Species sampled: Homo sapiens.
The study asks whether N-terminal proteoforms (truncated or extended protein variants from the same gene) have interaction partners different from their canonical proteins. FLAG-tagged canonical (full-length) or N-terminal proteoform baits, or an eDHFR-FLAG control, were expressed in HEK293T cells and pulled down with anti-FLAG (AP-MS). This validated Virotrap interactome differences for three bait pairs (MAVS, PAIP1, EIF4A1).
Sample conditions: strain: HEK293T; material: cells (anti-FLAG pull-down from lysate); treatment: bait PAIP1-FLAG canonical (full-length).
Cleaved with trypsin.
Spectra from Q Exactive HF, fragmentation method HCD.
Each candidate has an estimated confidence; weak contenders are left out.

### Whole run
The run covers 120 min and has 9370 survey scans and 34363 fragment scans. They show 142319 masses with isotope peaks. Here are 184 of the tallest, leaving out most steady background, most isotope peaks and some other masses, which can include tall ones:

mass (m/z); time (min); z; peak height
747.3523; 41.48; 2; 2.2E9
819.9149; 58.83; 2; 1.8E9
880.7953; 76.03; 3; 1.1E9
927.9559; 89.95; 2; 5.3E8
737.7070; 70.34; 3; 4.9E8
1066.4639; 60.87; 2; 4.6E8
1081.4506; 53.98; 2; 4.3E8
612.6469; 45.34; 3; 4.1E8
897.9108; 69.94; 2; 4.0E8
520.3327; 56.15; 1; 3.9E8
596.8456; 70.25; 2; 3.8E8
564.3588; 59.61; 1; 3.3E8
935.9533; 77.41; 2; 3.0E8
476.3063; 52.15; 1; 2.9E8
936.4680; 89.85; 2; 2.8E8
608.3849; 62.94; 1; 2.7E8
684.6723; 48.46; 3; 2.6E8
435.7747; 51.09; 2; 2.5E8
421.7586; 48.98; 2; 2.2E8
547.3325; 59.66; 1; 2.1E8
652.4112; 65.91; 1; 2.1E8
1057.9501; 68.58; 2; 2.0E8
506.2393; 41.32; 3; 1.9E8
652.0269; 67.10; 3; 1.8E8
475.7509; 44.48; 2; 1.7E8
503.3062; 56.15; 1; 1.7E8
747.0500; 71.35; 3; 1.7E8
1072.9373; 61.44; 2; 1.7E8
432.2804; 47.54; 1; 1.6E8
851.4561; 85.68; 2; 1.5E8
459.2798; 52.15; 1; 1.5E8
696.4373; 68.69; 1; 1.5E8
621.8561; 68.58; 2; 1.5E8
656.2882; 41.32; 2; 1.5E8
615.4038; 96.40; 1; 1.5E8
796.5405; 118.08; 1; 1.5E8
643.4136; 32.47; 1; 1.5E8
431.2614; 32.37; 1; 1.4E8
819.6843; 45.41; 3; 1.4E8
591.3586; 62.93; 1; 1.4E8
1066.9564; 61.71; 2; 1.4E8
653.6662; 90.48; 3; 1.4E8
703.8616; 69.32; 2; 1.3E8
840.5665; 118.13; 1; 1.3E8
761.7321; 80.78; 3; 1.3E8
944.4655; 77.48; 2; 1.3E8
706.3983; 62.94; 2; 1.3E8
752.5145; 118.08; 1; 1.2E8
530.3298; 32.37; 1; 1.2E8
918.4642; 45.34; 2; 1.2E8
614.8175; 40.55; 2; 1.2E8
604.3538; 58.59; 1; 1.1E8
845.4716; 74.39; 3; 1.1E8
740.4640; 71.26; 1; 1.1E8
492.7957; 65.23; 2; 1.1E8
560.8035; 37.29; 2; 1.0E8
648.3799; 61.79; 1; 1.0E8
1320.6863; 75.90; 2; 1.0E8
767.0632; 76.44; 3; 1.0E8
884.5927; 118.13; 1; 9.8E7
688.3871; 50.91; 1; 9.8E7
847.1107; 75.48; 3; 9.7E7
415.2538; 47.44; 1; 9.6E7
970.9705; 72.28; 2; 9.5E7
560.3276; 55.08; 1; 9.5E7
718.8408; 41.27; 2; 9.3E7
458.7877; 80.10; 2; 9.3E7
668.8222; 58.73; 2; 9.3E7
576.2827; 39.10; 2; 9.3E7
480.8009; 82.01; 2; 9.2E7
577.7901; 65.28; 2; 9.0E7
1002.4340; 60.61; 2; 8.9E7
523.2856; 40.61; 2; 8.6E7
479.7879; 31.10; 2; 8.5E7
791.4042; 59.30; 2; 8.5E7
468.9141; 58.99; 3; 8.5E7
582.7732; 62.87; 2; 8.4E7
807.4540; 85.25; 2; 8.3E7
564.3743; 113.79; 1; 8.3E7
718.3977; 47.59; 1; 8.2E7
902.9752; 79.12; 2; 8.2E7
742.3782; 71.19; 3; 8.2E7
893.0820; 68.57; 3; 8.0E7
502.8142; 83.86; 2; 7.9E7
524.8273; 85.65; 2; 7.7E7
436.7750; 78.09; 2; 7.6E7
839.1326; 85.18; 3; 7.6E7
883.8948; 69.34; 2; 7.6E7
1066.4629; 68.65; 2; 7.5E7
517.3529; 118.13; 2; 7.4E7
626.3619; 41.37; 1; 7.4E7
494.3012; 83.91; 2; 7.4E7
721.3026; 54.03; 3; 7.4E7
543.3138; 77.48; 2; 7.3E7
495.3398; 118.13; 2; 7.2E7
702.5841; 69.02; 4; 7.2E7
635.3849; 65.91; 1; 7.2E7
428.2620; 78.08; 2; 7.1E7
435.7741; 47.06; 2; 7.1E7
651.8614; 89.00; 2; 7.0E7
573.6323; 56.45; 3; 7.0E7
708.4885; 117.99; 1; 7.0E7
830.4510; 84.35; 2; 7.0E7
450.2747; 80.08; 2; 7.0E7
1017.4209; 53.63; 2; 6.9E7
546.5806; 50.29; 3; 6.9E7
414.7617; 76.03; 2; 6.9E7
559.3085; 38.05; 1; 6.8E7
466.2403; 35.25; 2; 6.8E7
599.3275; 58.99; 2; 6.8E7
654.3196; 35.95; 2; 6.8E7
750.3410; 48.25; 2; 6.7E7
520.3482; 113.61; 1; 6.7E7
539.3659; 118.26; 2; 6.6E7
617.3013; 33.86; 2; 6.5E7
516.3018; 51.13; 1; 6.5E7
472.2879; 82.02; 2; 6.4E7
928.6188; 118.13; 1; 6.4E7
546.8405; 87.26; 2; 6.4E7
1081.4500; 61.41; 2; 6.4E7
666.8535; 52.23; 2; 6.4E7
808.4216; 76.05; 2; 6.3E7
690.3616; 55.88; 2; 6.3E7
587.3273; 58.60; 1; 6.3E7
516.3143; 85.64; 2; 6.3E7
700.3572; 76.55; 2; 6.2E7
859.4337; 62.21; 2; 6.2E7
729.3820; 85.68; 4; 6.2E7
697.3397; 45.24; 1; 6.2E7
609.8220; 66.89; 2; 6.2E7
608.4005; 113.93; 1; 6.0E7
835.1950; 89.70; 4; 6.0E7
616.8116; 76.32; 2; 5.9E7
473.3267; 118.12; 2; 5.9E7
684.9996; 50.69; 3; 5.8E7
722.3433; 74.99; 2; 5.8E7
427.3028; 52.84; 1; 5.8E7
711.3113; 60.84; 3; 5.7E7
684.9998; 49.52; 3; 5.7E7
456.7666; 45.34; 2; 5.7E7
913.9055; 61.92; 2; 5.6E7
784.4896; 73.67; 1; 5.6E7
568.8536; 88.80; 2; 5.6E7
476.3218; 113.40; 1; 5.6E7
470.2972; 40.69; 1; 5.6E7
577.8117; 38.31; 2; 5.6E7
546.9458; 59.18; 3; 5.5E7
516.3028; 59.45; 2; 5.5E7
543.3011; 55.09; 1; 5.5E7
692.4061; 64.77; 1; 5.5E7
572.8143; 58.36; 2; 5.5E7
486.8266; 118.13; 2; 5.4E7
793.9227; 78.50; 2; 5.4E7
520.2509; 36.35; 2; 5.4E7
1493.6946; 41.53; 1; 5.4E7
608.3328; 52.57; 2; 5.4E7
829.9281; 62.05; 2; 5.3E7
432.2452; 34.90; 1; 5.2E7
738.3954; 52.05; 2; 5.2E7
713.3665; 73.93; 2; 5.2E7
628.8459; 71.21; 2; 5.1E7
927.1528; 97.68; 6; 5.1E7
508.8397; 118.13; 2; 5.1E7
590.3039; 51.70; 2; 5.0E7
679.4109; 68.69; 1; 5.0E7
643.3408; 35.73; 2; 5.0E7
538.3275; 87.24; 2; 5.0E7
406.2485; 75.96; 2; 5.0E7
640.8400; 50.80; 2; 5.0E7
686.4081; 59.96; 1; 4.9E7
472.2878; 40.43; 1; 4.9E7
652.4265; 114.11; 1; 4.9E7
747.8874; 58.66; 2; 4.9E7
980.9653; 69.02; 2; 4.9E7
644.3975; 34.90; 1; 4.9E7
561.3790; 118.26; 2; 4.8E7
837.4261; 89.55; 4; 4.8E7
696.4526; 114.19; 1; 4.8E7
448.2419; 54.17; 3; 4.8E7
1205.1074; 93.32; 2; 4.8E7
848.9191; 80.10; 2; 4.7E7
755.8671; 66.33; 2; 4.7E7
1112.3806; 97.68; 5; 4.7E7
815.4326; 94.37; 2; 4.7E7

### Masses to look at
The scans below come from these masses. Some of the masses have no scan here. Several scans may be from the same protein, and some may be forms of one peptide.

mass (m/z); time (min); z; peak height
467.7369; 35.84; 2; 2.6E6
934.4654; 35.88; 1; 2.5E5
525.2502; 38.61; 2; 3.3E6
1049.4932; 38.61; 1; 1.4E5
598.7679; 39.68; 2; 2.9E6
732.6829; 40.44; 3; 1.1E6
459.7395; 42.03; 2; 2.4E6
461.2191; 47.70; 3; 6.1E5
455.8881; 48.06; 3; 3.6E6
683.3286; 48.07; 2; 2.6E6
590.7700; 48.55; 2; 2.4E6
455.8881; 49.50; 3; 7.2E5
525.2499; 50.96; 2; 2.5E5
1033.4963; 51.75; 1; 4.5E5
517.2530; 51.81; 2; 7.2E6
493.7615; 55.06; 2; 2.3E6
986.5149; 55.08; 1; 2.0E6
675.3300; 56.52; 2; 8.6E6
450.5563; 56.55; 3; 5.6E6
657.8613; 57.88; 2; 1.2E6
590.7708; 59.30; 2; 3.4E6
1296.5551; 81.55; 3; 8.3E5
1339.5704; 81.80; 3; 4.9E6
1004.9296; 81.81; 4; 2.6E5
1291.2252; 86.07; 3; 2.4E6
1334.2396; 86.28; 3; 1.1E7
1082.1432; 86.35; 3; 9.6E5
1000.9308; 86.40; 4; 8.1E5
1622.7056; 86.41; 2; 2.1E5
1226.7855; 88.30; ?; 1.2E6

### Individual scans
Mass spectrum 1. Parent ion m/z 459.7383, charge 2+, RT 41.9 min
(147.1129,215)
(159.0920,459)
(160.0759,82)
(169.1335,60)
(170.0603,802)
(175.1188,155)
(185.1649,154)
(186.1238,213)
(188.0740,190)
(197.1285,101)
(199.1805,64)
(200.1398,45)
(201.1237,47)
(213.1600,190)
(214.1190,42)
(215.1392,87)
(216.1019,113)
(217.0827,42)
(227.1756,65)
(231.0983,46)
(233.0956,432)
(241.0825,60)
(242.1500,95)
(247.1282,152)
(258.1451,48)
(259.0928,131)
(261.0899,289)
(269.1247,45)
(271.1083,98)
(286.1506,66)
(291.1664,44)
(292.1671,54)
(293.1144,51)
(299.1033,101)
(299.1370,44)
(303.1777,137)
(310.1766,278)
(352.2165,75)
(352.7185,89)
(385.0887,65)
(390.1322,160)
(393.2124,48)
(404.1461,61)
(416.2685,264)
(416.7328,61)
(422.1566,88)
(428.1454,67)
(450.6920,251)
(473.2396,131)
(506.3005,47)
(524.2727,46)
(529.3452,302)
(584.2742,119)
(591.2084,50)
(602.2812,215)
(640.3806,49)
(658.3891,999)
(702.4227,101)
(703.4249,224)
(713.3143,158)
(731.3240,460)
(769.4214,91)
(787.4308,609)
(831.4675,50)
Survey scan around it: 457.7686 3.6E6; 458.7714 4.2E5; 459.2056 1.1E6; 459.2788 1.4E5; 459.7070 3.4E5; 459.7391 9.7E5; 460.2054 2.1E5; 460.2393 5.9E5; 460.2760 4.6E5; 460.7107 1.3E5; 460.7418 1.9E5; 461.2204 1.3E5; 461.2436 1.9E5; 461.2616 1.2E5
Ions assigned: 175.1188 (y_1 +R), 303.1777 (y_2 +Q), 529.3452 (y_4 +II), 658.3891 (y_5 +E), 787.4308 (y_6 +E), 261.0899 (b_2 +ME), 390.1322 (b_3 +E), 286.1506 (y_2-NH3), 640.3806 (y_5-H2O), 769.4214 (y_6-H2O), 233.0956 (a_2)
Best hit: MEEIIQR - 99%

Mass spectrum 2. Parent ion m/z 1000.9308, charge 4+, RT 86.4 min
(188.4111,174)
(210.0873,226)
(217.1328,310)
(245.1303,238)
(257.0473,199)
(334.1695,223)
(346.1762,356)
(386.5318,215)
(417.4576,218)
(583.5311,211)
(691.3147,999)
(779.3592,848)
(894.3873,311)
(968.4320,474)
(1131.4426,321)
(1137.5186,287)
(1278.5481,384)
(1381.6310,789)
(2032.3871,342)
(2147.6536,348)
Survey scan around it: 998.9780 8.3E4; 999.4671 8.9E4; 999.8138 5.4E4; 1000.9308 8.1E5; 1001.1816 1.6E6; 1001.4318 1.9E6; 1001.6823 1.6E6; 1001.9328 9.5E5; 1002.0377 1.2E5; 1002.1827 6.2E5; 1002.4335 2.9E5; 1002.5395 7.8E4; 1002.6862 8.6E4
Ions assigned: 779.3592 (y_6), 894.3873 (y_7 +D), 1137.5186 (y_10 +TAA), 1381.6310 (y_12 +PF), 691.3147 (y_12++), 1131.4426 (b_10), 1278.5481 (b_11 +F), 217.1328 (internal PF-CO), 245.1303 (internal PF), 346.1762 (internal PTF)
Best hit: EATPENDPNYFMNEPTFYTSDGVPFTAADPDYQEK - 60%; else something else - 40%

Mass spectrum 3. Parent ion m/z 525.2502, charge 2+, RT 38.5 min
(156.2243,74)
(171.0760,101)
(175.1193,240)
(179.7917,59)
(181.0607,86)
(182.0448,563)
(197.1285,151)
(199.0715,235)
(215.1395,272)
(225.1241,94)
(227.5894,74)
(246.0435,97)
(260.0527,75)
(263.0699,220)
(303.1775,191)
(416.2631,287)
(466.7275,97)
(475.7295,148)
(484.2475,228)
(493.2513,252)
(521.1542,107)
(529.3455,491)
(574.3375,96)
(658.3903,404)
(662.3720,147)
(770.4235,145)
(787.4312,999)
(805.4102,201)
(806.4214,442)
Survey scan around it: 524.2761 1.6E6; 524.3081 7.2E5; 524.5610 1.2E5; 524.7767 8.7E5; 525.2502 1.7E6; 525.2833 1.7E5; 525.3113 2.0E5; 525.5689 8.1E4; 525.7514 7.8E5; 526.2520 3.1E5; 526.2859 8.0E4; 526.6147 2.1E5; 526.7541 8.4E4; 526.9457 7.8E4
Relative to scan 1, this peptide measures about 131.02 Da heavier. Recurring here: scan 1's y_1, y_2, y_4, y_5 and y_6. Moved by the same mass: that scan's b_3 to 521.1542 (b_4 here).
Ions assigned: 175.1193 (y_1 +R), 303.1775 (y_2 +Q), 416.2631 (y_3 +I), 529.3455 (y_4 +I), 658.3903 (y_5 +E), 787.4312 (y_6 +E), 263.0699 (b_2 +DM(+15.99)), 521.1542 (b_4 +EE), 199.0715 (b_2-CH4SO), 493.2513 (precursor-CH4SO++)
Best hit: DM(+15.99)EEIIQR - 99%

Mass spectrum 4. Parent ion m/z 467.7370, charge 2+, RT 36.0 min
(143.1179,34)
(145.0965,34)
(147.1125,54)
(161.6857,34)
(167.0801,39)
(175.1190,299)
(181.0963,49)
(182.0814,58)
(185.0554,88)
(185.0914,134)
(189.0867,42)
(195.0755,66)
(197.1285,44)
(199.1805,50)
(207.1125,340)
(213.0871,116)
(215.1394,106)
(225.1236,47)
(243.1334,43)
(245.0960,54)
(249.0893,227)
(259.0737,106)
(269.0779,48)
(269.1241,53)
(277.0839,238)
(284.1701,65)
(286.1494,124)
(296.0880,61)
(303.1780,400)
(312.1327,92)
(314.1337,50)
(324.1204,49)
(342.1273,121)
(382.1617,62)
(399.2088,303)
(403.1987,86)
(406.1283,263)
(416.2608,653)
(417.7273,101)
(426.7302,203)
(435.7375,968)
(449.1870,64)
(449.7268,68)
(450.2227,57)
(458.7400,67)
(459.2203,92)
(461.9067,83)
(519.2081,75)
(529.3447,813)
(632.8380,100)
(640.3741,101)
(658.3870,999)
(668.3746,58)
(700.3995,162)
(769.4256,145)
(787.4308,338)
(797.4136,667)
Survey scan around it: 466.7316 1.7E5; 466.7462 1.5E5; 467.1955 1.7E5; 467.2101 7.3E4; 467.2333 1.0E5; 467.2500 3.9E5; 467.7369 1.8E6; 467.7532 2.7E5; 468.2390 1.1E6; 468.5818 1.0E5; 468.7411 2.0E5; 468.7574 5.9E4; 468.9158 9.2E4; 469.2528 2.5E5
Compared with scan 1, the neutral mass is about 16.00 Da heavier. Recurring here: scan 1's y_1, y_2, y_4, y_5 and y_6. Moved by the same mass: scan 1's b_2 to 277.0839, b_3 to 406.1283.
Ions assigned: 175.1190 (y_1 +R), 303.1780 (y_2 +Q), 416.2608 (y_3 +I), 529.3447 (y_4 +I), 658.3870 (y_5 +E), 787.4308 (y_6 +E), 277.0839 (b_2 +M(+15.99)E), 406.1283 (b_3 +E), 519.2081 (b_4 +I), 286.1494 (y_2-NH3), 640.3741 (y_5-H2O), 769.4256 (y_6-H2O), 213.0871 (b_2-CH4SO), 259.0737 (b_2-H2O), 342.1273 (b_3-CH4SO), 249.0893 (a_2), 435.7375 (precursor-CH4SO++), 459.2203 (precursor-NH3++), 215.1394 (internal EI-CO), 225.1236 (internal EI-H2O), 243.1334 (internal EI)
Best hit: M(+15.99)EEIIQR - 99%

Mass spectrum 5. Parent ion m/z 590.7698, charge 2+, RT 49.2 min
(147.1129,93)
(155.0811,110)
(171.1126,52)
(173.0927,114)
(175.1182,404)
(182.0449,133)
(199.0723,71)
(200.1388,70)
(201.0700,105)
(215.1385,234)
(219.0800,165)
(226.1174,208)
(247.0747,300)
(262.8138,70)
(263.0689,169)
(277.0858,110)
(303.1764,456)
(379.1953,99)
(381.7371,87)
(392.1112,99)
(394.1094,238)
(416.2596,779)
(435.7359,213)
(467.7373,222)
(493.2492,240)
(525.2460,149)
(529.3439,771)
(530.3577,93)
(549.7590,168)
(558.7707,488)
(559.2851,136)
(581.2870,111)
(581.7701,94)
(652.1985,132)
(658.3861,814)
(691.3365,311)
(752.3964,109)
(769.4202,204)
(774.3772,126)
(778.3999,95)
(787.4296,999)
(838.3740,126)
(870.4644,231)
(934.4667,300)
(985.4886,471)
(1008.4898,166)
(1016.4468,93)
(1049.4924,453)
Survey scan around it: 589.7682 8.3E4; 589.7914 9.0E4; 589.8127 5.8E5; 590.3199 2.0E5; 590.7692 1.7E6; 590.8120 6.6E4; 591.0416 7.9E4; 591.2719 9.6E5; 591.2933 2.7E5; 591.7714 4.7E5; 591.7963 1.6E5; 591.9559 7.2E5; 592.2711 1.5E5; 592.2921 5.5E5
Compared with scan 3, this peptide measures about 131.04 Da heavier. Recurring here: that scan's y_1, y_2, y_3, y_4, y_5 and y_6. Moved by the same mass: scan 3's b_2 to 394.1094 (b_3 here), b_4 to 652.1985 (b_5 here).
Ions assigned: 175.1182 (y_1 +R), 303.1764 (y_2 +Q), 416.2596 (y_3 +I), 529.3439 (y_4 +I), 658.3861 (y_5 +E), 787.4296 (y_6 +E), 934.4667 (y_7 +M(+15.99)), 467.7373 (y_7++), 1049.4924 (y_8 +D), 525.2460 (y_8++), 247.0747 (b_2 +MD), 394.1094 (b_3 +M(+15.99)), 652.1985 (b_5 +EE), 769.4202 (y_6-H2O), 870.4644 (y_7-CH4SO), 435.7359 (y_7-CH4SO++), 985.4886 (y_8-CH4SO), 493.2492 (y_8-CH4SO++), 219.0800 (a_2), 558.7707 (precursor-CH4SO++), 581.7701 (precursor-H2O++), 263.0689 (internal DM(+15.99)), 277.0858 (internal M(+15.99)E), 392.1112 (internal DM(+15.99)E)
Best hit: MDM(+15.99)EEIIQR - 99%

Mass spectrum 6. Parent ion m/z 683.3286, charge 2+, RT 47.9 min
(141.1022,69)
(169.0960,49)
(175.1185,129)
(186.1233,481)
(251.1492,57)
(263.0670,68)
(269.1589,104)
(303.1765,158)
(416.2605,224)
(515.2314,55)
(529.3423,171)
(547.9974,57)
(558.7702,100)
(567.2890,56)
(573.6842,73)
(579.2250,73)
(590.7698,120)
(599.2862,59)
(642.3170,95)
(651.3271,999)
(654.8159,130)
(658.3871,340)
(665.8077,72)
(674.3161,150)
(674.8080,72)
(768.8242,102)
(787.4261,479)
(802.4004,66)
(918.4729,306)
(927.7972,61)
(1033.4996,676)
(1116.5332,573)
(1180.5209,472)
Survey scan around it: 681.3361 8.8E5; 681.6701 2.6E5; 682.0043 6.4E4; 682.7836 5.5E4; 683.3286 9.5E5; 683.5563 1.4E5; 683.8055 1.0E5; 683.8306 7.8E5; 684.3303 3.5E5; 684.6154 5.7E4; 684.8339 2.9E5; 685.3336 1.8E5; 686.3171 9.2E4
Against scan 5, the neutral mass is about 185.12 Da heavier. Shared peaks include scan 5's y_1, y_2, y_3, y_4, y_5 and y_6. Moved by the same mass: scan 5's b_3 to 579.2250 (b_5 here).
Ions assigned: 175.1185 (y_1 +R), 303.1765 (y_2 +Q), 416.2605 (y_3 +I), 529.3423 (y_4 +I), 658.3871 (y_5 +E), 787.4261 (y_6 +E), 918.4729 (y_7 +M), 1033.4996 (y_8 +D), 1180.5209 (y_9 +M(+15.99)), 590.7698 (y_9++), 654.8159 (y_10++ +K), 186.1233 (b_2 +GK), 579.2250 (b_5 +M(+15.99)DM), 1116.5332 (y_9-CH4SO), 558.7702 (y_9-CH4SO++), 169.0960 (b_2-NH3), 269.1589 (b_3-CH4SO), 651.3271 (precursor-CH4SO++), 674.3161 (precursor-H2O++), 674.8080 (precursor-NH3++), 263.0670 (internal M(+15.99)D)
Best hit: GKM(+15.99)DMEEIIQR - 99%

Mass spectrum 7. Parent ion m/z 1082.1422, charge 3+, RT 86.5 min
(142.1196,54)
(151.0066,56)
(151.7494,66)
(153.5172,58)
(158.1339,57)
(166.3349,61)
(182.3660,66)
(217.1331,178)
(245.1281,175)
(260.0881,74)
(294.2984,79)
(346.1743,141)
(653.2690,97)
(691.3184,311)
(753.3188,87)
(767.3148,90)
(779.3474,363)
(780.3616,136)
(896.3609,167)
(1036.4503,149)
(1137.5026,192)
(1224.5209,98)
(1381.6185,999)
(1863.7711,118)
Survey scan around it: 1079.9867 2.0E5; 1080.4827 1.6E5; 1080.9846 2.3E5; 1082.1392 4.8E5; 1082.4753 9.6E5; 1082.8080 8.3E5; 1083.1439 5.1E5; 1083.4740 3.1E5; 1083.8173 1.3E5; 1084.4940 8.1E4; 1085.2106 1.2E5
Ions assigned: 779.3474 (y_6), 1036.4503 (y_9 +AAD), 1137.5026 (y_10 +T), 1381.6185 (y_12 +PF), 691.3184 (y_12++), 653.2690 (b_5), 767.3148 (b_6 +N), 896.3609 (b_7 +E), 1863.7711 (b_16), 1224.5209 (b_10-NH3), 217.1331 (internal PF-CO), 245.1281 (internal PF), 260.0881 (internal SDG), 346.1743 (internal PTF)
Best hit: PNYFMNEPTFYTSDGVPFTAADPDYQEK - 90%

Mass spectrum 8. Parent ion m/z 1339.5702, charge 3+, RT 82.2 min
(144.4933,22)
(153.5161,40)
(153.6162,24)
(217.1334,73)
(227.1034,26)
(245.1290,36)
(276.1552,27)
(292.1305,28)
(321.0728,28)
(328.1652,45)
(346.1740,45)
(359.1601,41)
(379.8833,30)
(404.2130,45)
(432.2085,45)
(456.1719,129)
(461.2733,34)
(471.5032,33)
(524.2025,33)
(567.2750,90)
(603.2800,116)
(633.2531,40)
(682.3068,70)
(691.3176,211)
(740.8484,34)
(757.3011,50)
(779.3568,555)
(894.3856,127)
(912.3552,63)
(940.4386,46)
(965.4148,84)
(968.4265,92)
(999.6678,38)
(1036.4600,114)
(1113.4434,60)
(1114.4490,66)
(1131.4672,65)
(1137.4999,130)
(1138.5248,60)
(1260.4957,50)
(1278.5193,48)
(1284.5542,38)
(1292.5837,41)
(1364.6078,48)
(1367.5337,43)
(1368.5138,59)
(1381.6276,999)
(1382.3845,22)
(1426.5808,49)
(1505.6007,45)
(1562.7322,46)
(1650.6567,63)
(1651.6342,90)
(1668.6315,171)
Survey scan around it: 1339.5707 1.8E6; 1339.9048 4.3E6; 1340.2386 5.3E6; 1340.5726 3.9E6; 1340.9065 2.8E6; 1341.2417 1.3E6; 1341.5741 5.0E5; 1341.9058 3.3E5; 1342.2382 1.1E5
Relative to scan 7, the neutral mass is about 772.28 Da heavier. Shared peaks include that scan's y_6, y_9, y_10, y_12 and y_12++. Moved by the same mass: that scan's b_7 to 1668.6315 (b_14 here).
Ions assigned: 276.1552 (y_2 +EK), 404.2130 (y_3 +Q), 567.2750 (y_4 +Y), 682.3068 (y_5 +D), 779.3568 (y_6 +P), 894.3856 (y_7 +D), 965.4148 (y_8 +A), 1036.4600 (y_9 +A), 1137.4999 (y_10 +T), 1284.5542 (y_11 +F), 1381.6276 (y_12 +P), 691.3176 (y_12++), 740.8484 (y_13++ +V), 757.3011 (b_7), 1131.4672 (b_10 +PNY), 1278.5193 (b_11 +F), 1668.6315 (b_14 +M(+15.99)NE), 1364.6078 (y_12-NH3), 1113.4434 (b_10-H2O), 1114.4490 (b_10-NH3), 1260.4957 (b_11-H2O), 1650.6567 (b_14-H2O), 1651.6342 (b_14-NH3), 217.1334 (internal PF-CO), 227.1034 (internal PE), 245.1290 (internal PF), 292.1305 (internal YQ), 328.1652 (internal PTF-H2O), 346.1740 (internal PTF), 456.1719 (internal PEND), 603.2800 (internal PFTAAD), 633.2531 (internal PDYQE)
Best hit: EATPENDPNYFM(+15.99)NEPTFYTSDGVPFTAADPDYQEK - 90%

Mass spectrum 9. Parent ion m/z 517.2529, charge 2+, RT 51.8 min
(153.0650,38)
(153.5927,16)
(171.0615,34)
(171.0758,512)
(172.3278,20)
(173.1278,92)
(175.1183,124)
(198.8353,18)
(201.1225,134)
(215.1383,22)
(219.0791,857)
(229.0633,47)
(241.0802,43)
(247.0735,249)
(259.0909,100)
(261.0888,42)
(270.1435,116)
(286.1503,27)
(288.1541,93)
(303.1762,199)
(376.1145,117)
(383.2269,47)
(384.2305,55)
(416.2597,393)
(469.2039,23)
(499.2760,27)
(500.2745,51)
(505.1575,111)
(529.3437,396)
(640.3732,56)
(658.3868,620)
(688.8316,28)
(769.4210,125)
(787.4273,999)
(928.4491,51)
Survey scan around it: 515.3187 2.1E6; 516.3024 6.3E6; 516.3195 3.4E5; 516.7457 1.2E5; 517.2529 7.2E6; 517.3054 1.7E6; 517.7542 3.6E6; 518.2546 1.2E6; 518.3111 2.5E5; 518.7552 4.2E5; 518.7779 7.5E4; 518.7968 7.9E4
Against scan 3, the neutral mass is about 15.99 Da lighter. Recurring here: scan 3's y_1, y_2, y_3, y_4, y_5 and y_6. Shifted by that mass: that scan's b_2 to 247.0735, b_4 to 505.1575.
Ions assigned: 175.1183 (y_1 +R), 303.1762 (y_2 +Q), 416.2597 (y_3 +I), 529.3437 (y_4 +I), 658.3868 (y_5 +E), 787.4273 (y_6 +E), 247.0735 (b_2 +DM), 376.1145 (b_3 +E), 505.1575 (b_4 +E), 286.1503 (y_2-NH3), 640.3732 (y_5-H2O), 769.4210 (y_6-H2O), 229.0633 (b_2-H2O), 219.0791 (a_2), 241.0802 (internal EE-H2O), 259.0909 (internal EE), 261.0888 (internal ME)
Best hit: DMEEIIQR - 99%

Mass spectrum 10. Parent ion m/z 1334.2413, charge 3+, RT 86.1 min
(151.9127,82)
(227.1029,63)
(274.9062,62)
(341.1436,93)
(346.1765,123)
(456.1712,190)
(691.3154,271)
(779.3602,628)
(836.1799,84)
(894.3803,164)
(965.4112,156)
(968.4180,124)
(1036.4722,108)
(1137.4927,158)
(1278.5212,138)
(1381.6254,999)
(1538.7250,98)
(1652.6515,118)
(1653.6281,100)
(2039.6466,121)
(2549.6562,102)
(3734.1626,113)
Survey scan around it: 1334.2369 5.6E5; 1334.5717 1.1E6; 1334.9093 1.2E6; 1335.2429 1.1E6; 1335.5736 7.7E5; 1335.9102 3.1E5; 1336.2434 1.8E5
Compared with scan 8, the neutral mass is about 15.99 Da lighter. The peaks in common include scan 8's b_11, y_6, y_7, y_8, y_10, y_12 and y_12++. Moved by the same mass: that scan's b_14 to 1652.6515.
Ions assigned: 779.3602 (y_6), 894.3803 (y_7 +D), 965.4112 (y_8 +A), 1137.4927 (y_10 +TA), 1381.6254 (y_12 +PF), 691.3154 (y_12++), 1278.5212 (b_11), 1652.6515 (b_14 +MNE), 227.1029 (internal PE), 341.1436 (internal PEN), 346.1765 (internal PTF), 456.1712 (internal PEND)
Best hit: EATPENDPNYFMNEPTFYTSDGVPFTAADPDYQEK - 60%; else something else - 40%

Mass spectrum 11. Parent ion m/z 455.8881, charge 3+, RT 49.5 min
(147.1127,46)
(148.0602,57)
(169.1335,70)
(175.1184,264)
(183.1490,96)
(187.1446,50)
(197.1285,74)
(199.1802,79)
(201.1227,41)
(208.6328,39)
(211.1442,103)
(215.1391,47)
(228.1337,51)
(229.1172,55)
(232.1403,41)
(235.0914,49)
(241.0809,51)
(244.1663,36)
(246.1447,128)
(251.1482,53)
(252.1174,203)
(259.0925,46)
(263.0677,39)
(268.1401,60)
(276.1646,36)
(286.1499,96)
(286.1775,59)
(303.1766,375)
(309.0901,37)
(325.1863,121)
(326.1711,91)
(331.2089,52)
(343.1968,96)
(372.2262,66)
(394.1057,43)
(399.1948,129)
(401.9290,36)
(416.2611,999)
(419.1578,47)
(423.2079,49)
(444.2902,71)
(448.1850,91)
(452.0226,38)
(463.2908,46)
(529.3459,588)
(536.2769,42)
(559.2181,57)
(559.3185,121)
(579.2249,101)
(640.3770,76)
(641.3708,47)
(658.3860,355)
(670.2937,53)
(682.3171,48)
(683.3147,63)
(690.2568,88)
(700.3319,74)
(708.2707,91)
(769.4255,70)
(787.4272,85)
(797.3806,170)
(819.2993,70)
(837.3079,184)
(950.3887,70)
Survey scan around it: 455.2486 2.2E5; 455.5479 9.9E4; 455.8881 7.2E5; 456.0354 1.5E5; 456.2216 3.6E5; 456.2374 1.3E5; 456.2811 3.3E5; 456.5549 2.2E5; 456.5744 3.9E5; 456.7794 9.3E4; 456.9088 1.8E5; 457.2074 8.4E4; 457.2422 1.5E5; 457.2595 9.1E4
Same neutral mass as scan 6, at another charge, but 2 min later. The peaks in common include scan 6's b_5, y_1, y_2, y_3, y_4, y_5 and y_6.
Ions assigned: 175.1184 (y_1 +R), 303.1766 (y_2 +Q), 416.2611 (y_3 +I), 208.6328 (y_3++), 529.3459 (y_4 +I), 658.3860 (y_5 +E), 787.4272 (y_6 +E), 448.1850 (b_4), 579.2249 (b_5 +M), 708.2707 (b_6 +E), 837.3079 (b_7 +E), 419.1578 (b_7++), 950.3887 (b_8 +I), 286.1499 (y_2-NH3), 640.3770 (y_5-H2O), 690.2568 (b_6-H2O), 819.2993 (b_7-H2O), 241.0809 (internal EE-H2O), 259.0925 (internal EE), 263.0677 (internal M(+15.99)D), 394.1057 (internal M(+15.99)DM)
Best hit: GKM(+15.99)DMEEIIQR - 95%

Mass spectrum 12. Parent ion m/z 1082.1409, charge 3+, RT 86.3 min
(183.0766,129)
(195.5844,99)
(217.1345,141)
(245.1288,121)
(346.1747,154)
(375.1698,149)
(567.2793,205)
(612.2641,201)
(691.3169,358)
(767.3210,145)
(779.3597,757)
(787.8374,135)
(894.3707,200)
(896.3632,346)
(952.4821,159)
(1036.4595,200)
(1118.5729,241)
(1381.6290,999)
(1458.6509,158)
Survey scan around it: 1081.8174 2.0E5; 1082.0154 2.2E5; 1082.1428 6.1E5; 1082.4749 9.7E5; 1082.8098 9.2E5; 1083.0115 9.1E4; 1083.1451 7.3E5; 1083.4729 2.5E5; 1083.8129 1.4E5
The same precursor as scan 7 and at about the same time. Recurring here: scan 7's b_6, b_7, y_6, y_9, y_12 and y_12++.
Ions assigned: 567.2793 (y_4), 779.3597 (y_6 +PD), 1036.4595 (y_9 +AAD), 1381.6290 (y_12 +PFT), 691.3169 (y_12++), 375.1698 (b_3 +PNY), 767.3210 (b_6 +FMN), 896.3632 (b_7 +E), 217.1345 (internal PF-CO), 245.1288 (internal PF), 346.1747 (internal PTF)
Best hit: PNYFMNEPTFYTSDGVPFTAADPDYQEK - 90%

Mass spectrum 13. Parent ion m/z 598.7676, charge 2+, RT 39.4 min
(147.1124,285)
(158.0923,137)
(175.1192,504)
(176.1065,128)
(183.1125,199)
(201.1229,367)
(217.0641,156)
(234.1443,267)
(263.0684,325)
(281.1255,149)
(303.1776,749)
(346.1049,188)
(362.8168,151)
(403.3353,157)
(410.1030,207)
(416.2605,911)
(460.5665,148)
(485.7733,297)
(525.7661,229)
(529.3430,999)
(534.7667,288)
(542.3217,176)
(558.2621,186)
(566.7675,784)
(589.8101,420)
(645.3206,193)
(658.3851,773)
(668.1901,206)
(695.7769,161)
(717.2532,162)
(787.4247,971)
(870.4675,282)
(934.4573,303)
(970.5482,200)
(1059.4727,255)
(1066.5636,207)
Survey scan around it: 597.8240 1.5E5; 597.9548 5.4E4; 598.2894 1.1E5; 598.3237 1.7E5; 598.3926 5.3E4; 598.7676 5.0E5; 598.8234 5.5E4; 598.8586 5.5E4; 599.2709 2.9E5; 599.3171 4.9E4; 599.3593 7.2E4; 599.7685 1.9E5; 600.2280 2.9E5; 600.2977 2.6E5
Compared with scan 5, this peptide measures about 16.00 Da heavier. The peaks in common include that scan's y_1, y_2, y_3, y_4, y_5, y_6 and y_7. Shifted by that mass: scan 5's b_2 to 263.0684, b_3 to 410.1030, b_5 to 668.1901.
Ions assigned: 175.1192 (y_1 +R), 303.1776 (y_2 +Q), 416.2605 (y_3 +I), 529.3430 (y_4 +I), 658.3851 (y_5 +E), 787.4247 (y_6 +E), 934.4573 (y_7 +M(+15.99)), 263.0684 (b_2 +M(+15.99)D), 410.1030 (b_3 +M(+15.99)), 668.1901 (b_5 +EE), 158.0923 (y_1-NH3), 870.4675 (y_7-CH4SO), 346.1049 (b_3-CH4SO), 566.7675 (precursor-CH4SO++)
Best hit: M(+15.99)DM(+15.99)EEIIQR - 99%

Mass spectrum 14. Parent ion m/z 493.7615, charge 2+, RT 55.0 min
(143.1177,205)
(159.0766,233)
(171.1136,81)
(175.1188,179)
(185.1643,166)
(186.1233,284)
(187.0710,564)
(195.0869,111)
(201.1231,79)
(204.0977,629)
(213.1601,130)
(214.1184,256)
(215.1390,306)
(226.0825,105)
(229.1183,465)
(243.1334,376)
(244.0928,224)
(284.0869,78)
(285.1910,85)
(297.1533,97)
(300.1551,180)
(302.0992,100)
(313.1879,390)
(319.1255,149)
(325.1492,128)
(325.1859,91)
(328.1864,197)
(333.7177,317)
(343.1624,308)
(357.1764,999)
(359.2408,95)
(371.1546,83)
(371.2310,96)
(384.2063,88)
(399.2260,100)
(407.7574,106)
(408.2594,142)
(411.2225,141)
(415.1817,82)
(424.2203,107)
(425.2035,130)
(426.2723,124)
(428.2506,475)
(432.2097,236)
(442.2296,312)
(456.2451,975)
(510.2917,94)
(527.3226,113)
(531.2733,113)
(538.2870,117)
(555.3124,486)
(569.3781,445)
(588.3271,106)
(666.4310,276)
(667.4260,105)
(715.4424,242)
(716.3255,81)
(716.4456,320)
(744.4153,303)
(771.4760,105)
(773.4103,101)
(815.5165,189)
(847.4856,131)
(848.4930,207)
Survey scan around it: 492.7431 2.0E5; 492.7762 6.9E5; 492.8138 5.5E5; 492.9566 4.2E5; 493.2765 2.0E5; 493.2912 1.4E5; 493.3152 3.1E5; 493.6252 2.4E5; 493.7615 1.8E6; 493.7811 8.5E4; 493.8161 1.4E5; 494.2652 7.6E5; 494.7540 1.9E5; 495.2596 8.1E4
Ions assigned: 204.0977 (y_2 +AN), 319.1255 (y_3 +D), 432.2097 (y_4 +L), 531.2733 (y_5 +V), 243.1334 (b_2 +IE), 357.1764 (b_3 +N), 456.2451 (b_4 +V), 555.3124 (b_5 +V), 187.0710 (y_2-NH3), 302.0992 (y_3-NH3), 415.1817 (y_4-NH3), 538.2870 (b_5-NH3), 215.1390 (a_2), 428.2506 (a_4), 300.1551 (internal LDA), 313.1879 (internal NVV), 325.1492 (internal ENV-H2O), 328.1864 (internal VLD), 343.1624 (internal ENV), 399.2260 (internal VLDA), 426.2723 (internal NVVL), 442.2296 (internal ENVV)
Best hit: IENVVLDAN - 99%

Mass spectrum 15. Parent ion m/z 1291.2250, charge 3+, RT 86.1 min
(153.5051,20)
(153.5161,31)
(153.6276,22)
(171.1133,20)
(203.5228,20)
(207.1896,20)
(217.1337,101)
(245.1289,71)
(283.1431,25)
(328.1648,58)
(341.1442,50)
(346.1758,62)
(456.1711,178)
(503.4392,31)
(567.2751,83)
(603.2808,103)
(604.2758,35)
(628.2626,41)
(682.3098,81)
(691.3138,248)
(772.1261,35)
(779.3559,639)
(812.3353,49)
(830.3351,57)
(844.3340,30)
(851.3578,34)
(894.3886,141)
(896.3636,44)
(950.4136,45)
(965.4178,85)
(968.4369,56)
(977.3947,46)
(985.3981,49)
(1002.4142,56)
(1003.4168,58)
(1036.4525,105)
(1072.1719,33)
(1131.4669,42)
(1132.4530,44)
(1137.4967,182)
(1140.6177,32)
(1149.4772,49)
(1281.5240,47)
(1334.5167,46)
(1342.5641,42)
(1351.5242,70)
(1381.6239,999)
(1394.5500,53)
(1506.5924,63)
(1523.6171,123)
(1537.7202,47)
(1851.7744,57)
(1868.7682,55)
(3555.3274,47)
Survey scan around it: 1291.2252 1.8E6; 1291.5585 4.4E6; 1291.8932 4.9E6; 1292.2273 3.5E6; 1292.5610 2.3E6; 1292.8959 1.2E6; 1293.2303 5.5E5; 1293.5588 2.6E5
Against scan 7, this peptide measures about 627.25 Da heavier. The peaks in common include that scan's y_6, y_9, y_10, y_12 and y_12++. Moved by the same mass: that scan's b_6 to 1394.5500 (b_12 here), b_7 to 1523.6171 (b_13 here).
Ions assigned: 567.2751 (y_4), 682.3098 (y_5 +D), 779.3559 (y_6 +P), 894.3886 (y_7 +D), 965.4178 (y_8 +A), 1036.4525 (y_9 +A), 1137.4967 (y_10 +T), 1381.6239 (y_12 +PF), 691.3138 (y_12++), 1537.7202 (y_14 +GV), 628.2626 (b_6), 1002.4142 (b_9 +PNY), 1149.4772 (b_10 +F), 1394.5500 (b_12 +MN), 1523.6171 (b_13 +E), 1868.7682 (b_16 +PTF), 985.3981 (b_9-NH3), 1131.4669 (b_10-H2O), 1132.4530 (b_10-NH3), 1506.5924 (b_13-NH3), 1851.7744 (b_16-NH3), 217.1337 (internal PF-CO), 245.1289 (internal PF), 328.1648 (internal PTF-H2O), 341.1442 (internal PEN), 346.1758 (internal PTF), 456.1711 (internal PEND), 1003.4168 (b_9 isotope)
Best hit: ATPENDPNYFMNEPTFYTSDGVPFTAADPDYQEK - 90%

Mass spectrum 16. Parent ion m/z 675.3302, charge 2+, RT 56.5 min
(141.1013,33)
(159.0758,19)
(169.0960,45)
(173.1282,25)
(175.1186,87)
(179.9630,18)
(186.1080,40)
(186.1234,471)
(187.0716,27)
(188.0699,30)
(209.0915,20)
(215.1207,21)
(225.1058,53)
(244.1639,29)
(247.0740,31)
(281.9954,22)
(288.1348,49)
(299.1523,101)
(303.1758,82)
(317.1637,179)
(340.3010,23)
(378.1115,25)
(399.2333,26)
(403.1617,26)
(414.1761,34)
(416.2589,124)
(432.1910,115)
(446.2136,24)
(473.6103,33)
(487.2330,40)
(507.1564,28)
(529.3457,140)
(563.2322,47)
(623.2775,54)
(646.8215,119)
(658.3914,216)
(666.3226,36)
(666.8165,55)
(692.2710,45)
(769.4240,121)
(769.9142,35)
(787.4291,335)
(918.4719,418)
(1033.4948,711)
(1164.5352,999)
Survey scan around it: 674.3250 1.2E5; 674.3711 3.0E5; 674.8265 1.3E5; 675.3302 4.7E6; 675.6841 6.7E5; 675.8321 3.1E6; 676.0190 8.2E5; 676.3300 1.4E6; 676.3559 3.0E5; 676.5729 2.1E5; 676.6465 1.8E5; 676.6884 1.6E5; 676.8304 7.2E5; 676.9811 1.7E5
Relative to scan 11, the neutral mass is about 16.00 Da lighter. The peaks in common include scan 11's y_1, y_2, y_3, y_4, y_5 and y_6. Moved by the same mass: that scan's b_4 to 432.1910, b_5 to 563.2322, b_6 to 692.2710.
Ions assigned: 175.1186 (y_1 +R), 303.1758 (y_2 +Q), 416.2589 (y_3 +I), 529.3457 (y_4 +I), 658.3914 (y_5 +E), 787.4291 (y_6 +E), 918.4719 (y_7 +M), 1033.4948 (y_8 +D), 1164.5352 (y_9 +M), 646.8215 (y_10++ +K), 186.1234 (b_2 +GK), 317.1637 (b_3 +M), 432.1910 (b_4 +D), 563.2322 (b_5 +M), 692.2710 (b_6 +E), 399.2333 (y_3-NH3), 769.4240 (y_6-H2O), 169.0960 (b_2-NH3), 299.1523 (b_3-H2O), 414.1761 (b_4-H2O), 666.3226 (precursor-H2O++), 666.8165 (precursor-NH3++), 247.0740 (internal MD), 378.1115 (internal MDM), 507.1564 (internal MDME)
Best hit: GKMDMEEIIQR - 99%

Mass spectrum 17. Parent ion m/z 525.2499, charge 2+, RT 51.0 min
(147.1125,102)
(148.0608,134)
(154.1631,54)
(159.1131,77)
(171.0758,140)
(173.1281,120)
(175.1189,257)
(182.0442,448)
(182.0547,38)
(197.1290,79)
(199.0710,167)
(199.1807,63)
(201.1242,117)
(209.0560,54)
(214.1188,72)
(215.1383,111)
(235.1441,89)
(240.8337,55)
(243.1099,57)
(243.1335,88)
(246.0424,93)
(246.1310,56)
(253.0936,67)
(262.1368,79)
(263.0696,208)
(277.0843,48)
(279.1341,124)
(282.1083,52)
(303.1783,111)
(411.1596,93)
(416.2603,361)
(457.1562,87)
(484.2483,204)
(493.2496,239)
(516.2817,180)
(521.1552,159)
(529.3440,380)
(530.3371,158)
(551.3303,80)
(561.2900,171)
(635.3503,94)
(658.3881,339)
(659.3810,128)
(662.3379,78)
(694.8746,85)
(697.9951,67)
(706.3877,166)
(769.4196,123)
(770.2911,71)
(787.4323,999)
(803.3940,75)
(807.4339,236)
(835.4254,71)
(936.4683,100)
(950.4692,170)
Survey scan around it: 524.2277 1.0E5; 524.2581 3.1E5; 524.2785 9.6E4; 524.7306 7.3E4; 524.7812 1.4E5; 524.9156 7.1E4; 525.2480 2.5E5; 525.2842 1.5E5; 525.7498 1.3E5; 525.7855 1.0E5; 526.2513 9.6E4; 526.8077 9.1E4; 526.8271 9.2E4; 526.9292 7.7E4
The same precursor as scan 3, but 12 min later. The peaks in common include scan 3's b_2, b_4, y_1, y_2, y_3, y_4, y_5 and y_6.
Ions assigned: 175.1189 (y_1 +R), 303.1783 (y_2 +Q), 416.2603 (y_3 +I), 529.3440 (y_4 +I), 658.3881 (y_5 +E), 787.4323 (y_6 +E), 263.0696 (b_2 +DM(+15.99)), 521.1552 (b_4 +EE), 769.4196 (y_6-H2O), 199.0710 (b_2-CH4SO), 457.1562 (b_4-CH4SO), 493.2496 (precursor-CH4SO++)
Best hit: DM(+15.99)EEIIQR - 99%

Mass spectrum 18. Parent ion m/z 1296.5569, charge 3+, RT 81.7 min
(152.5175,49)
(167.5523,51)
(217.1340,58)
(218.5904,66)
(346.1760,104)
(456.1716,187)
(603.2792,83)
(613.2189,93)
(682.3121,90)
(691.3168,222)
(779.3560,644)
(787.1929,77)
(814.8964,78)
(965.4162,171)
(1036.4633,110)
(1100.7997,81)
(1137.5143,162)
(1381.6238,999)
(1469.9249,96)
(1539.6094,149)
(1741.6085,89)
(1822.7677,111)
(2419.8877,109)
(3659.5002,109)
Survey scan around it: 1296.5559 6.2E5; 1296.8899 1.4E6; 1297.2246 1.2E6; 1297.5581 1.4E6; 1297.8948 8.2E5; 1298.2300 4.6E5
Against scan 15, the neutral mass is about 16.00 Da heavier. The peaks in common include that scan's y_5, y_6, y_8, y_9, y_10, y_12 and y_12++. Shifted by that mass: that scan's b_13 to 1539.6094.
Ions assigned: 682.3121 (y_5), 779.3560 (y_6 +P), 965.4162 (y_8 +AD), 1036.4633 (y_9 +A), 1137.5143 (y_10 +T), 1381.6238 (y_12 +PF), 691.3168 (y_12++), 1539.6094 (b_13), 346.1760 (internal PTF), 456.1716 (internal PEND), 603.2792 (internal PFTAAD)
Best hit: ATPENDPNYFM(+15.99)NEPTFYTSDGVPFTAADPDYQEK - 60%; else something else - 40%

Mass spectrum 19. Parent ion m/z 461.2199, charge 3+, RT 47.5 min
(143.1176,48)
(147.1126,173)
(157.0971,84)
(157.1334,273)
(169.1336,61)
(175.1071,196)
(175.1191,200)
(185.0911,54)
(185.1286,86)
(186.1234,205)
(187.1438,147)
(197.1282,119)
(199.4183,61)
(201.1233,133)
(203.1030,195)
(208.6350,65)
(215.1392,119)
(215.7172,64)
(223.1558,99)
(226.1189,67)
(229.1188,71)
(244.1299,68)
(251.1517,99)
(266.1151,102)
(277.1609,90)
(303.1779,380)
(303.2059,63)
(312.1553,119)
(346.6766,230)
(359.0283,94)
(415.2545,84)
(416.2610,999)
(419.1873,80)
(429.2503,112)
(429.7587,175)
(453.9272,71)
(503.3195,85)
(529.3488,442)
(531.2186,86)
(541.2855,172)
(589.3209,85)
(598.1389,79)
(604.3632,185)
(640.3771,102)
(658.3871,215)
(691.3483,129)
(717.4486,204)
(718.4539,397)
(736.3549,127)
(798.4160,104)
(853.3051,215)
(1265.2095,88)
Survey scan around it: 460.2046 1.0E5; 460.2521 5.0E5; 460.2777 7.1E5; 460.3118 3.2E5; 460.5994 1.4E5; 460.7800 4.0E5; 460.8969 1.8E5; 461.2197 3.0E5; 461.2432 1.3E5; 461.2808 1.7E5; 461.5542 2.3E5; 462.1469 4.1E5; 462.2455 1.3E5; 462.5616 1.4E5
Against scan 6, the neutral mass is about 16.00 Da heavier. Shared peaks include that scan's b_2, y_1, y_2, y_3, y_4 and y_5.
Ions assigned: 175.1191 (y_1 +R), 303.1779 (y_2 +Q), 416.2610 (y_3 +I), 208.6350 (y_3++), 529.3488 (y_4 +I), 658.3871 (y_5 +E), 186.1234 (b_2 +GK), 853.3051 (b_7), 640.3771 (y_5-H2O)
Best hit: GKM(+15.99)DM(+15.99)EEIIQR - 99%

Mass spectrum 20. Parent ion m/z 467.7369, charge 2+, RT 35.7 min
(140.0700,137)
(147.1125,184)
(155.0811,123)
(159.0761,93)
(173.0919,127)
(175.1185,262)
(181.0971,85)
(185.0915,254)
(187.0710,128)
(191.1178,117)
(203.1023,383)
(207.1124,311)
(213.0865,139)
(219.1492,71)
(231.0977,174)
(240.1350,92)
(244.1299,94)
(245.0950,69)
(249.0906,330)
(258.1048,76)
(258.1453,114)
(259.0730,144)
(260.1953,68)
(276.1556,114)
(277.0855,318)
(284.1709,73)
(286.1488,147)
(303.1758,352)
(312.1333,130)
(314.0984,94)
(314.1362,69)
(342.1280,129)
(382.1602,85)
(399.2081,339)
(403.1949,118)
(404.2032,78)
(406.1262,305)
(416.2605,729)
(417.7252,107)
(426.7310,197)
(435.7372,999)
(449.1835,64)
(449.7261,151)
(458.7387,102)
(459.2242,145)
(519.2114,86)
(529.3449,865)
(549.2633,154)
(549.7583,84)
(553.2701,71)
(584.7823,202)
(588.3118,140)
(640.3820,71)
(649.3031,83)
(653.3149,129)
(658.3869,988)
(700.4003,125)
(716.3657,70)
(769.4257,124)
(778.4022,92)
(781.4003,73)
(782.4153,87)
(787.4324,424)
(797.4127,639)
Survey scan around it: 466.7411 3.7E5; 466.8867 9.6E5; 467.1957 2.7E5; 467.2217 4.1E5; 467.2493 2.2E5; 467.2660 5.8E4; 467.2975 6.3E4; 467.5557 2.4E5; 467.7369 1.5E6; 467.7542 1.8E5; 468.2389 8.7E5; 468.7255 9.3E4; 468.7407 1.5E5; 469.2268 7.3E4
The same precursor as scan 4 and at about the same time. Recurring here: that scan's b_3, b_4, y_1, y_2, y_3, y_4, y_5 and y_6.
Ions assigned: 175.1185 (y_1 +R), 303.1758 (y_2 +Q), 416.2605 (y_3 +I), 529.3449 (y_4 +I), 658.3869 (y_5 +E), 787.4324 (y_6 +E), 277.0855 (b_2 +M(+15.99)E), 406.1262 (b_3 +E), 519.2114 (b_4 +I), 286.1488 (y_2-NH3), 640.3820 (y_5-H2O), 769.4257 (y_6-H2O), 213.0865 (b_2-CH4SO), 259.0730 (b_2-H2O), 342.1280 (b_3-CH4SO), 249.0906 (a_2), 435.7372 (precursor-CH4SO++), 459.2242 (precursor-NH3++)
Best hit: M(+15.99)EEIIQR - 99%

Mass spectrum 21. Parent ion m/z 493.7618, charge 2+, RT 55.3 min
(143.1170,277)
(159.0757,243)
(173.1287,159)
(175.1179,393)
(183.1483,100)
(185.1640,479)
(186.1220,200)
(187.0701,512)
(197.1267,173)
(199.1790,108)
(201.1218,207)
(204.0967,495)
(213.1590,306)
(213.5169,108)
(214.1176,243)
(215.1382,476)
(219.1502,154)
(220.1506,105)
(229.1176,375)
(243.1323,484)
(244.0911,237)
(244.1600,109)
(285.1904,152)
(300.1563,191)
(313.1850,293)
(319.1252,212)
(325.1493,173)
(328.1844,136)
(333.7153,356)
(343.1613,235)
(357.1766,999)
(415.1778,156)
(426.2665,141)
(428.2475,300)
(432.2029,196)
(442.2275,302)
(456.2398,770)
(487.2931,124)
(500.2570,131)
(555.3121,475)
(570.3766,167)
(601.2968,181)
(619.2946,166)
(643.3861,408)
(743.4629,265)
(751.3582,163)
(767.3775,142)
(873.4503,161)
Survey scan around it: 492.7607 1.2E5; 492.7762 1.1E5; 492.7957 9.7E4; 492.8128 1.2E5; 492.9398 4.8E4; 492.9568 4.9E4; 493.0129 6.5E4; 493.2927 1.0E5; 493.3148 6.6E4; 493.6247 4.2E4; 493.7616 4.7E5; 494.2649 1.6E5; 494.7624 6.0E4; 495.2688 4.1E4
Same precursor as scan 14 and at about the same time. The peaks in common include that scan's b_2, b_3, b_4, b_5, y_2, y_3 and y_4.
Ions assigned: 204.0967 (y_2 +AN), 319.1252 (y_3 +D), 432.2029 (y_4 +L), 243.1323 (b_2 +IE), 357.1766 (b_3 +N), 456.2398 (b_4 +V), 555.3121 (b_5 +V), 187.0701 (y_2-NH3), 415.1778 (y_4-NH3), 215.1382 (a_2), 428.2475 (a_4), 300.1563 (internal LDA), 313.1850 (internal NVV), 325.1493 (internal ENV-H2O), 328.1844 (internal VLD), 343.1613 (internal ENV), 426.2665 (internal NVVL), 442.2275 (internal ENVV)
Best hit: IENVVLDAN - 99%

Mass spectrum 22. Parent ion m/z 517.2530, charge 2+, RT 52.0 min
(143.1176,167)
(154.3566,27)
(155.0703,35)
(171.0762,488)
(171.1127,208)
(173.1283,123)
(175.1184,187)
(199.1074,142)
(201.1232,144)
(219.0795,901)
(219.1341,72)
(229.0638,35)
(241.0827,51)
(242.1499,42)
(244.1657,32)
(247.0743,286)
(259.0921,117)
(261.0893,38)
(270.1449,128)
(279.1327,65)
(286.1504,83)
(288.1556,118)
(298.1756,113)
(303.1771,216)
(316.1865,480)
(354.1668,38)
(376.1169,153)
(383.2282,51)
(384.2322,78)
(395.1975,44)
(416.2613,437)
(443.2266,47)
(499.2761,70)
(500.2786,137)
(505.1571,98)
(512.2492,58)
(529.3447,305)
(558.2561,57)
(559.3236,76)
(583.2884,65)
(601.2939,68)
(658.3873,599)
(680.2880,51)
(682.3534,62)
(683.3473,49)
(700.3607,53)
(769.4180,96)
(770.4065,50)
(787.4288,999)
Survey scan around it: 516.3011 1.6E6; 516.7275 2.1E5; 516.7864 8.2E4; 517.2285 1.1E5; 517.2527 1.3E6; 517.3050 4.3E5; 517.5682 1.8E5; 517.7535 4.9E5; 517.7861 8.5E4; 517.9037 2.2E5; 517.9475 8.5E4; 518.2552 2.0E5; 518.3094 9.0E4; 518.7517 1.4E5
The same precursor as scan 9 and at about the same time. Shared peaks include scan 9's b_3, b_4, y_1, y_2, y_3, y_4, y_5 and y_6.
Ions assigned: 175.1184 (y_1 +R), 303.1771 (y_2 +Q), 416.2613 (y_3 +I), 529.3447 (y_4 +I), 658.3873 (y_5 +E), 787.4288 (y_6 +E), 247.0743 (b_2 +DM), 376.1169 (b_3 +E), 505.1571 (b_4 +E), 286.1504 (y_2-NH3), 769.4180 (y_6-H2O), 770.4065 (y_6-NH3), 229.0638 (b_2-H2O), 219.0795 (a_2), 241.0827 (internal EE-H2O), 242.1499 (internal IQ), 259.0921 (internal EE), 261.0893 (internal ME)
Best hit: DMEEIIQR - 99%

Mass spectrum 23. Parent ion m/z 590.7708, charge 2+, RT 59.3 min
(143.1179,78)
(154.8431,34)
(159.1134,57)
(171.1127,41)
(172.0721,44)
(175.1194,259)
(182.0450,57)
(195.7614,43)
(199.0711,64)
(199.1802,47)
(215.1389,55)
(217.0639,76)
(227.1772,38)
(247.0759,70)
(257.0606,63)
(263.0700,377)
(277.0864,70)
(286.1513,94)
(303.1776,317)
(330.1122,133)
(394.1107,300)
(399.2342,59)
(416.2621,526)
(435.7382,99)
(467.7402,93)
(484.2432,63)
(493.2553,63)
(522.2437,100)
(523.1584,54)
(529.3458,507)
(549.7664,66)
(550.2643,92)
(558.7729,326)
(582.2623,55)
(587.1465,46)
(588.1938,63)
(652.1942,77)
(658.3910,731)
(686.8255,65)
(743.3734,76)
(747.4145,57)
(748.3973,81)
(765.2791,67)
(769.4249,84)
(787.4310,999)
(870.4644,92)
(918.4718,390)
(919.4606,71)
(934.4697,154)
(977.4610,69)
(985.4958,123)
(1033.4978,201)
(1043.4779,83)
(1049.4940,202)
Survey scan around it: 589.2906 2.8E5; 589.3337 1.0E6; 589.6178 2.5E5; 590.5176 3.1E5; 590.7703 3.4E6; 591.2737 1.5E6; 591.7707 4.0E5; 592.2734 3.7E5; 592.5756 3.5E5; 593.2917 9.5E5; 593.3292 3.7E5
The same precursor as scan 5, but 10 min later. A modification may sit on another residue here, which would move the fragments between the two sites. Recurring here: scan 5's b_3, b_5, y_1, y_2, y_3, y_4, y_5 and y_6.
Ions assigned: 175.1194 (y_1 +R), 303.1776 (y_2 +Q), 416.2621 (y_3 +I), 529.3458 (y_4 +I), 658.3910 (y_5 +E), 787.4310 (y_6 +E), 918.4718 (y_7 +M), 1033.4978 (y_8 +D), 263.0700 (b_2 +M(+15.99)D), 394.1107 (b_3 +M), 523.1584 (b_4 +E), 652.1942 (b_5 +E), 765.2791 (b_6 +I), 286.1513 (y_2-NH3), 399.2342 (y_3-NH3), 769.4249 (y_6-H2O), 199.0711 (b_2-CH4SO), 330.1122 (b_3-CH4SO), 588.1938 (b_5-CH4SO), 558.7729 (precursor-CH4SO++), 582.2623 (precursor-NH3++), 199.1802 (internal II-CO), 227.1772 (internal II), 247.0759 (internal DM)
Best hit: M(+15.99)DMEEIIQR - 90%; else MDM(+15.99)EEIIQR - 10%

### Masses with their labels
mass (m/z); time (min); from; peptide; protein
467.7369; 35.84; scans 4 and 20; M(+15.99)EEIIQR; PAIP1
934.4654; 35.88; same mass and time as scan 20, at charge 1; M(+15.99)EEIIQR; PAIP1
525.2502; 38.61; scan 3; DM(+15.99)EEIIQR; PAIP1
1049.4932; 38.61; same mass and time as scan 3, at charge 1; DM(+15.99)EEIIQR; PAIP1
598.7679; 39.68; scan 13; M(+15.99)DM(+15.99)EEIIQR; PAIP1
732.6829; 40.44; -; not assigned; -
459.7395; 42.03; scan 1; MEEIIQR; PAIP1
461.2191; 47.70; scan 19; GKM(+15.99)DM(+15.99)EEIIQR; PAIP1
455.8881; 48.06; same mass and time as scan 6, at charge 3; GKM(+15.99)DMEEIIQR; PAIP1
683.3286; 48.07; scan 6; GKM(+15.99)DMEEIIQR; PAIP1
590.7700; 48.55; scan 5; MDM(+15.99)EEIIQR; PAIP1
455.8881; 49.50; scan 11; GKM(+15.99)DMEEIIQR; PAIP1
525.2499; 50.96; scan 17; DM(+15.99)EEIIQR; PAIP1
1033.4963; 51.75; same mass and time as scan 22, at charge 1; DMEEIIQR; PAIP1
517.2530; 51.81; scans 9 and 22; DMEEIIQR; PAIP1
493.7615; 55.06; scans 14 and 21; IENVVLDAN; PAIP1
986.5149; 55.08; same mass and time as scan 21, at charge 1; IENVVLDAN; PAIP1
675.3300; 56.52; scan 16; GKMDMEEIIQR; PAIP1
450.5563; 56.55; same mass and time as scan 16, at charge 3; GKMDMEEIIQR; PAIP1
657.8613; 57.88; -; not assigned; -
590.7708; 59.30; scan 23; M(+15.99)DMEEIIQR (site uncertain); PAIP1
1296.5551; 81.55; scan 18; ATPENDPNYFM(+15.99)NEPTFYTSDGVPFTAADPDYQEK (uncertain); PAIP1, if the peptide is right
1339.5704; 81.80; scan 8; EATPENDPNYFM(+15.99)NEPTFYTSDGVPFTAADPDYQEK; PAIP1
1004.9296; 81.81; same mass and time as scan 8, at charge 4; EATPENDPNYFM(+15.99)NEPTFYTSDGVPFTAADPDYQEK; PAIP1
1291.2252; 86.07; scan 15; ATPENDPNYFMNEPTFYTSDGVPFTAADPDYQEK; PAIP1
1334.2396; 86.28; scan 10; EATPENDPNYFMNEPTFYTSDGVPFTAADPDYQEK (uncertain); PAIP1, if the peptide is right
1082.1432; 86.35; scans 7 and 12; PNYFMNEPTFYTSDGVPFTAADPDYQEK; PAIP1
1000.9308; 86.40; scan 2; EATPENDPNYFMNEPTFYTSDGVPFTAADPDYQEK (uncertain); PAIP1, if the peptide is right
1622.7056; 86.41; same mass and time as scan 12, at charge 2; PNYFMNEPTFYTSDGVPFTAADPDYQEK; PAIP1
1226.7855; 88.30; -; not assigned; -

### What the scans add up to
- Scans 1, 3, 4, 5, 6, 7, 8, 9, 11, 12, 13, 14, 15, 16, 17, 19, 20, 21, 22 and 23: 8 peptides of Polyadenylate-binding protein-interacting protein 1 (PAIP1, Q9H074). These scans cover residues 338-357 and 388-422 of its 479 residues. Scans 2, 10 and 18 may belong here too.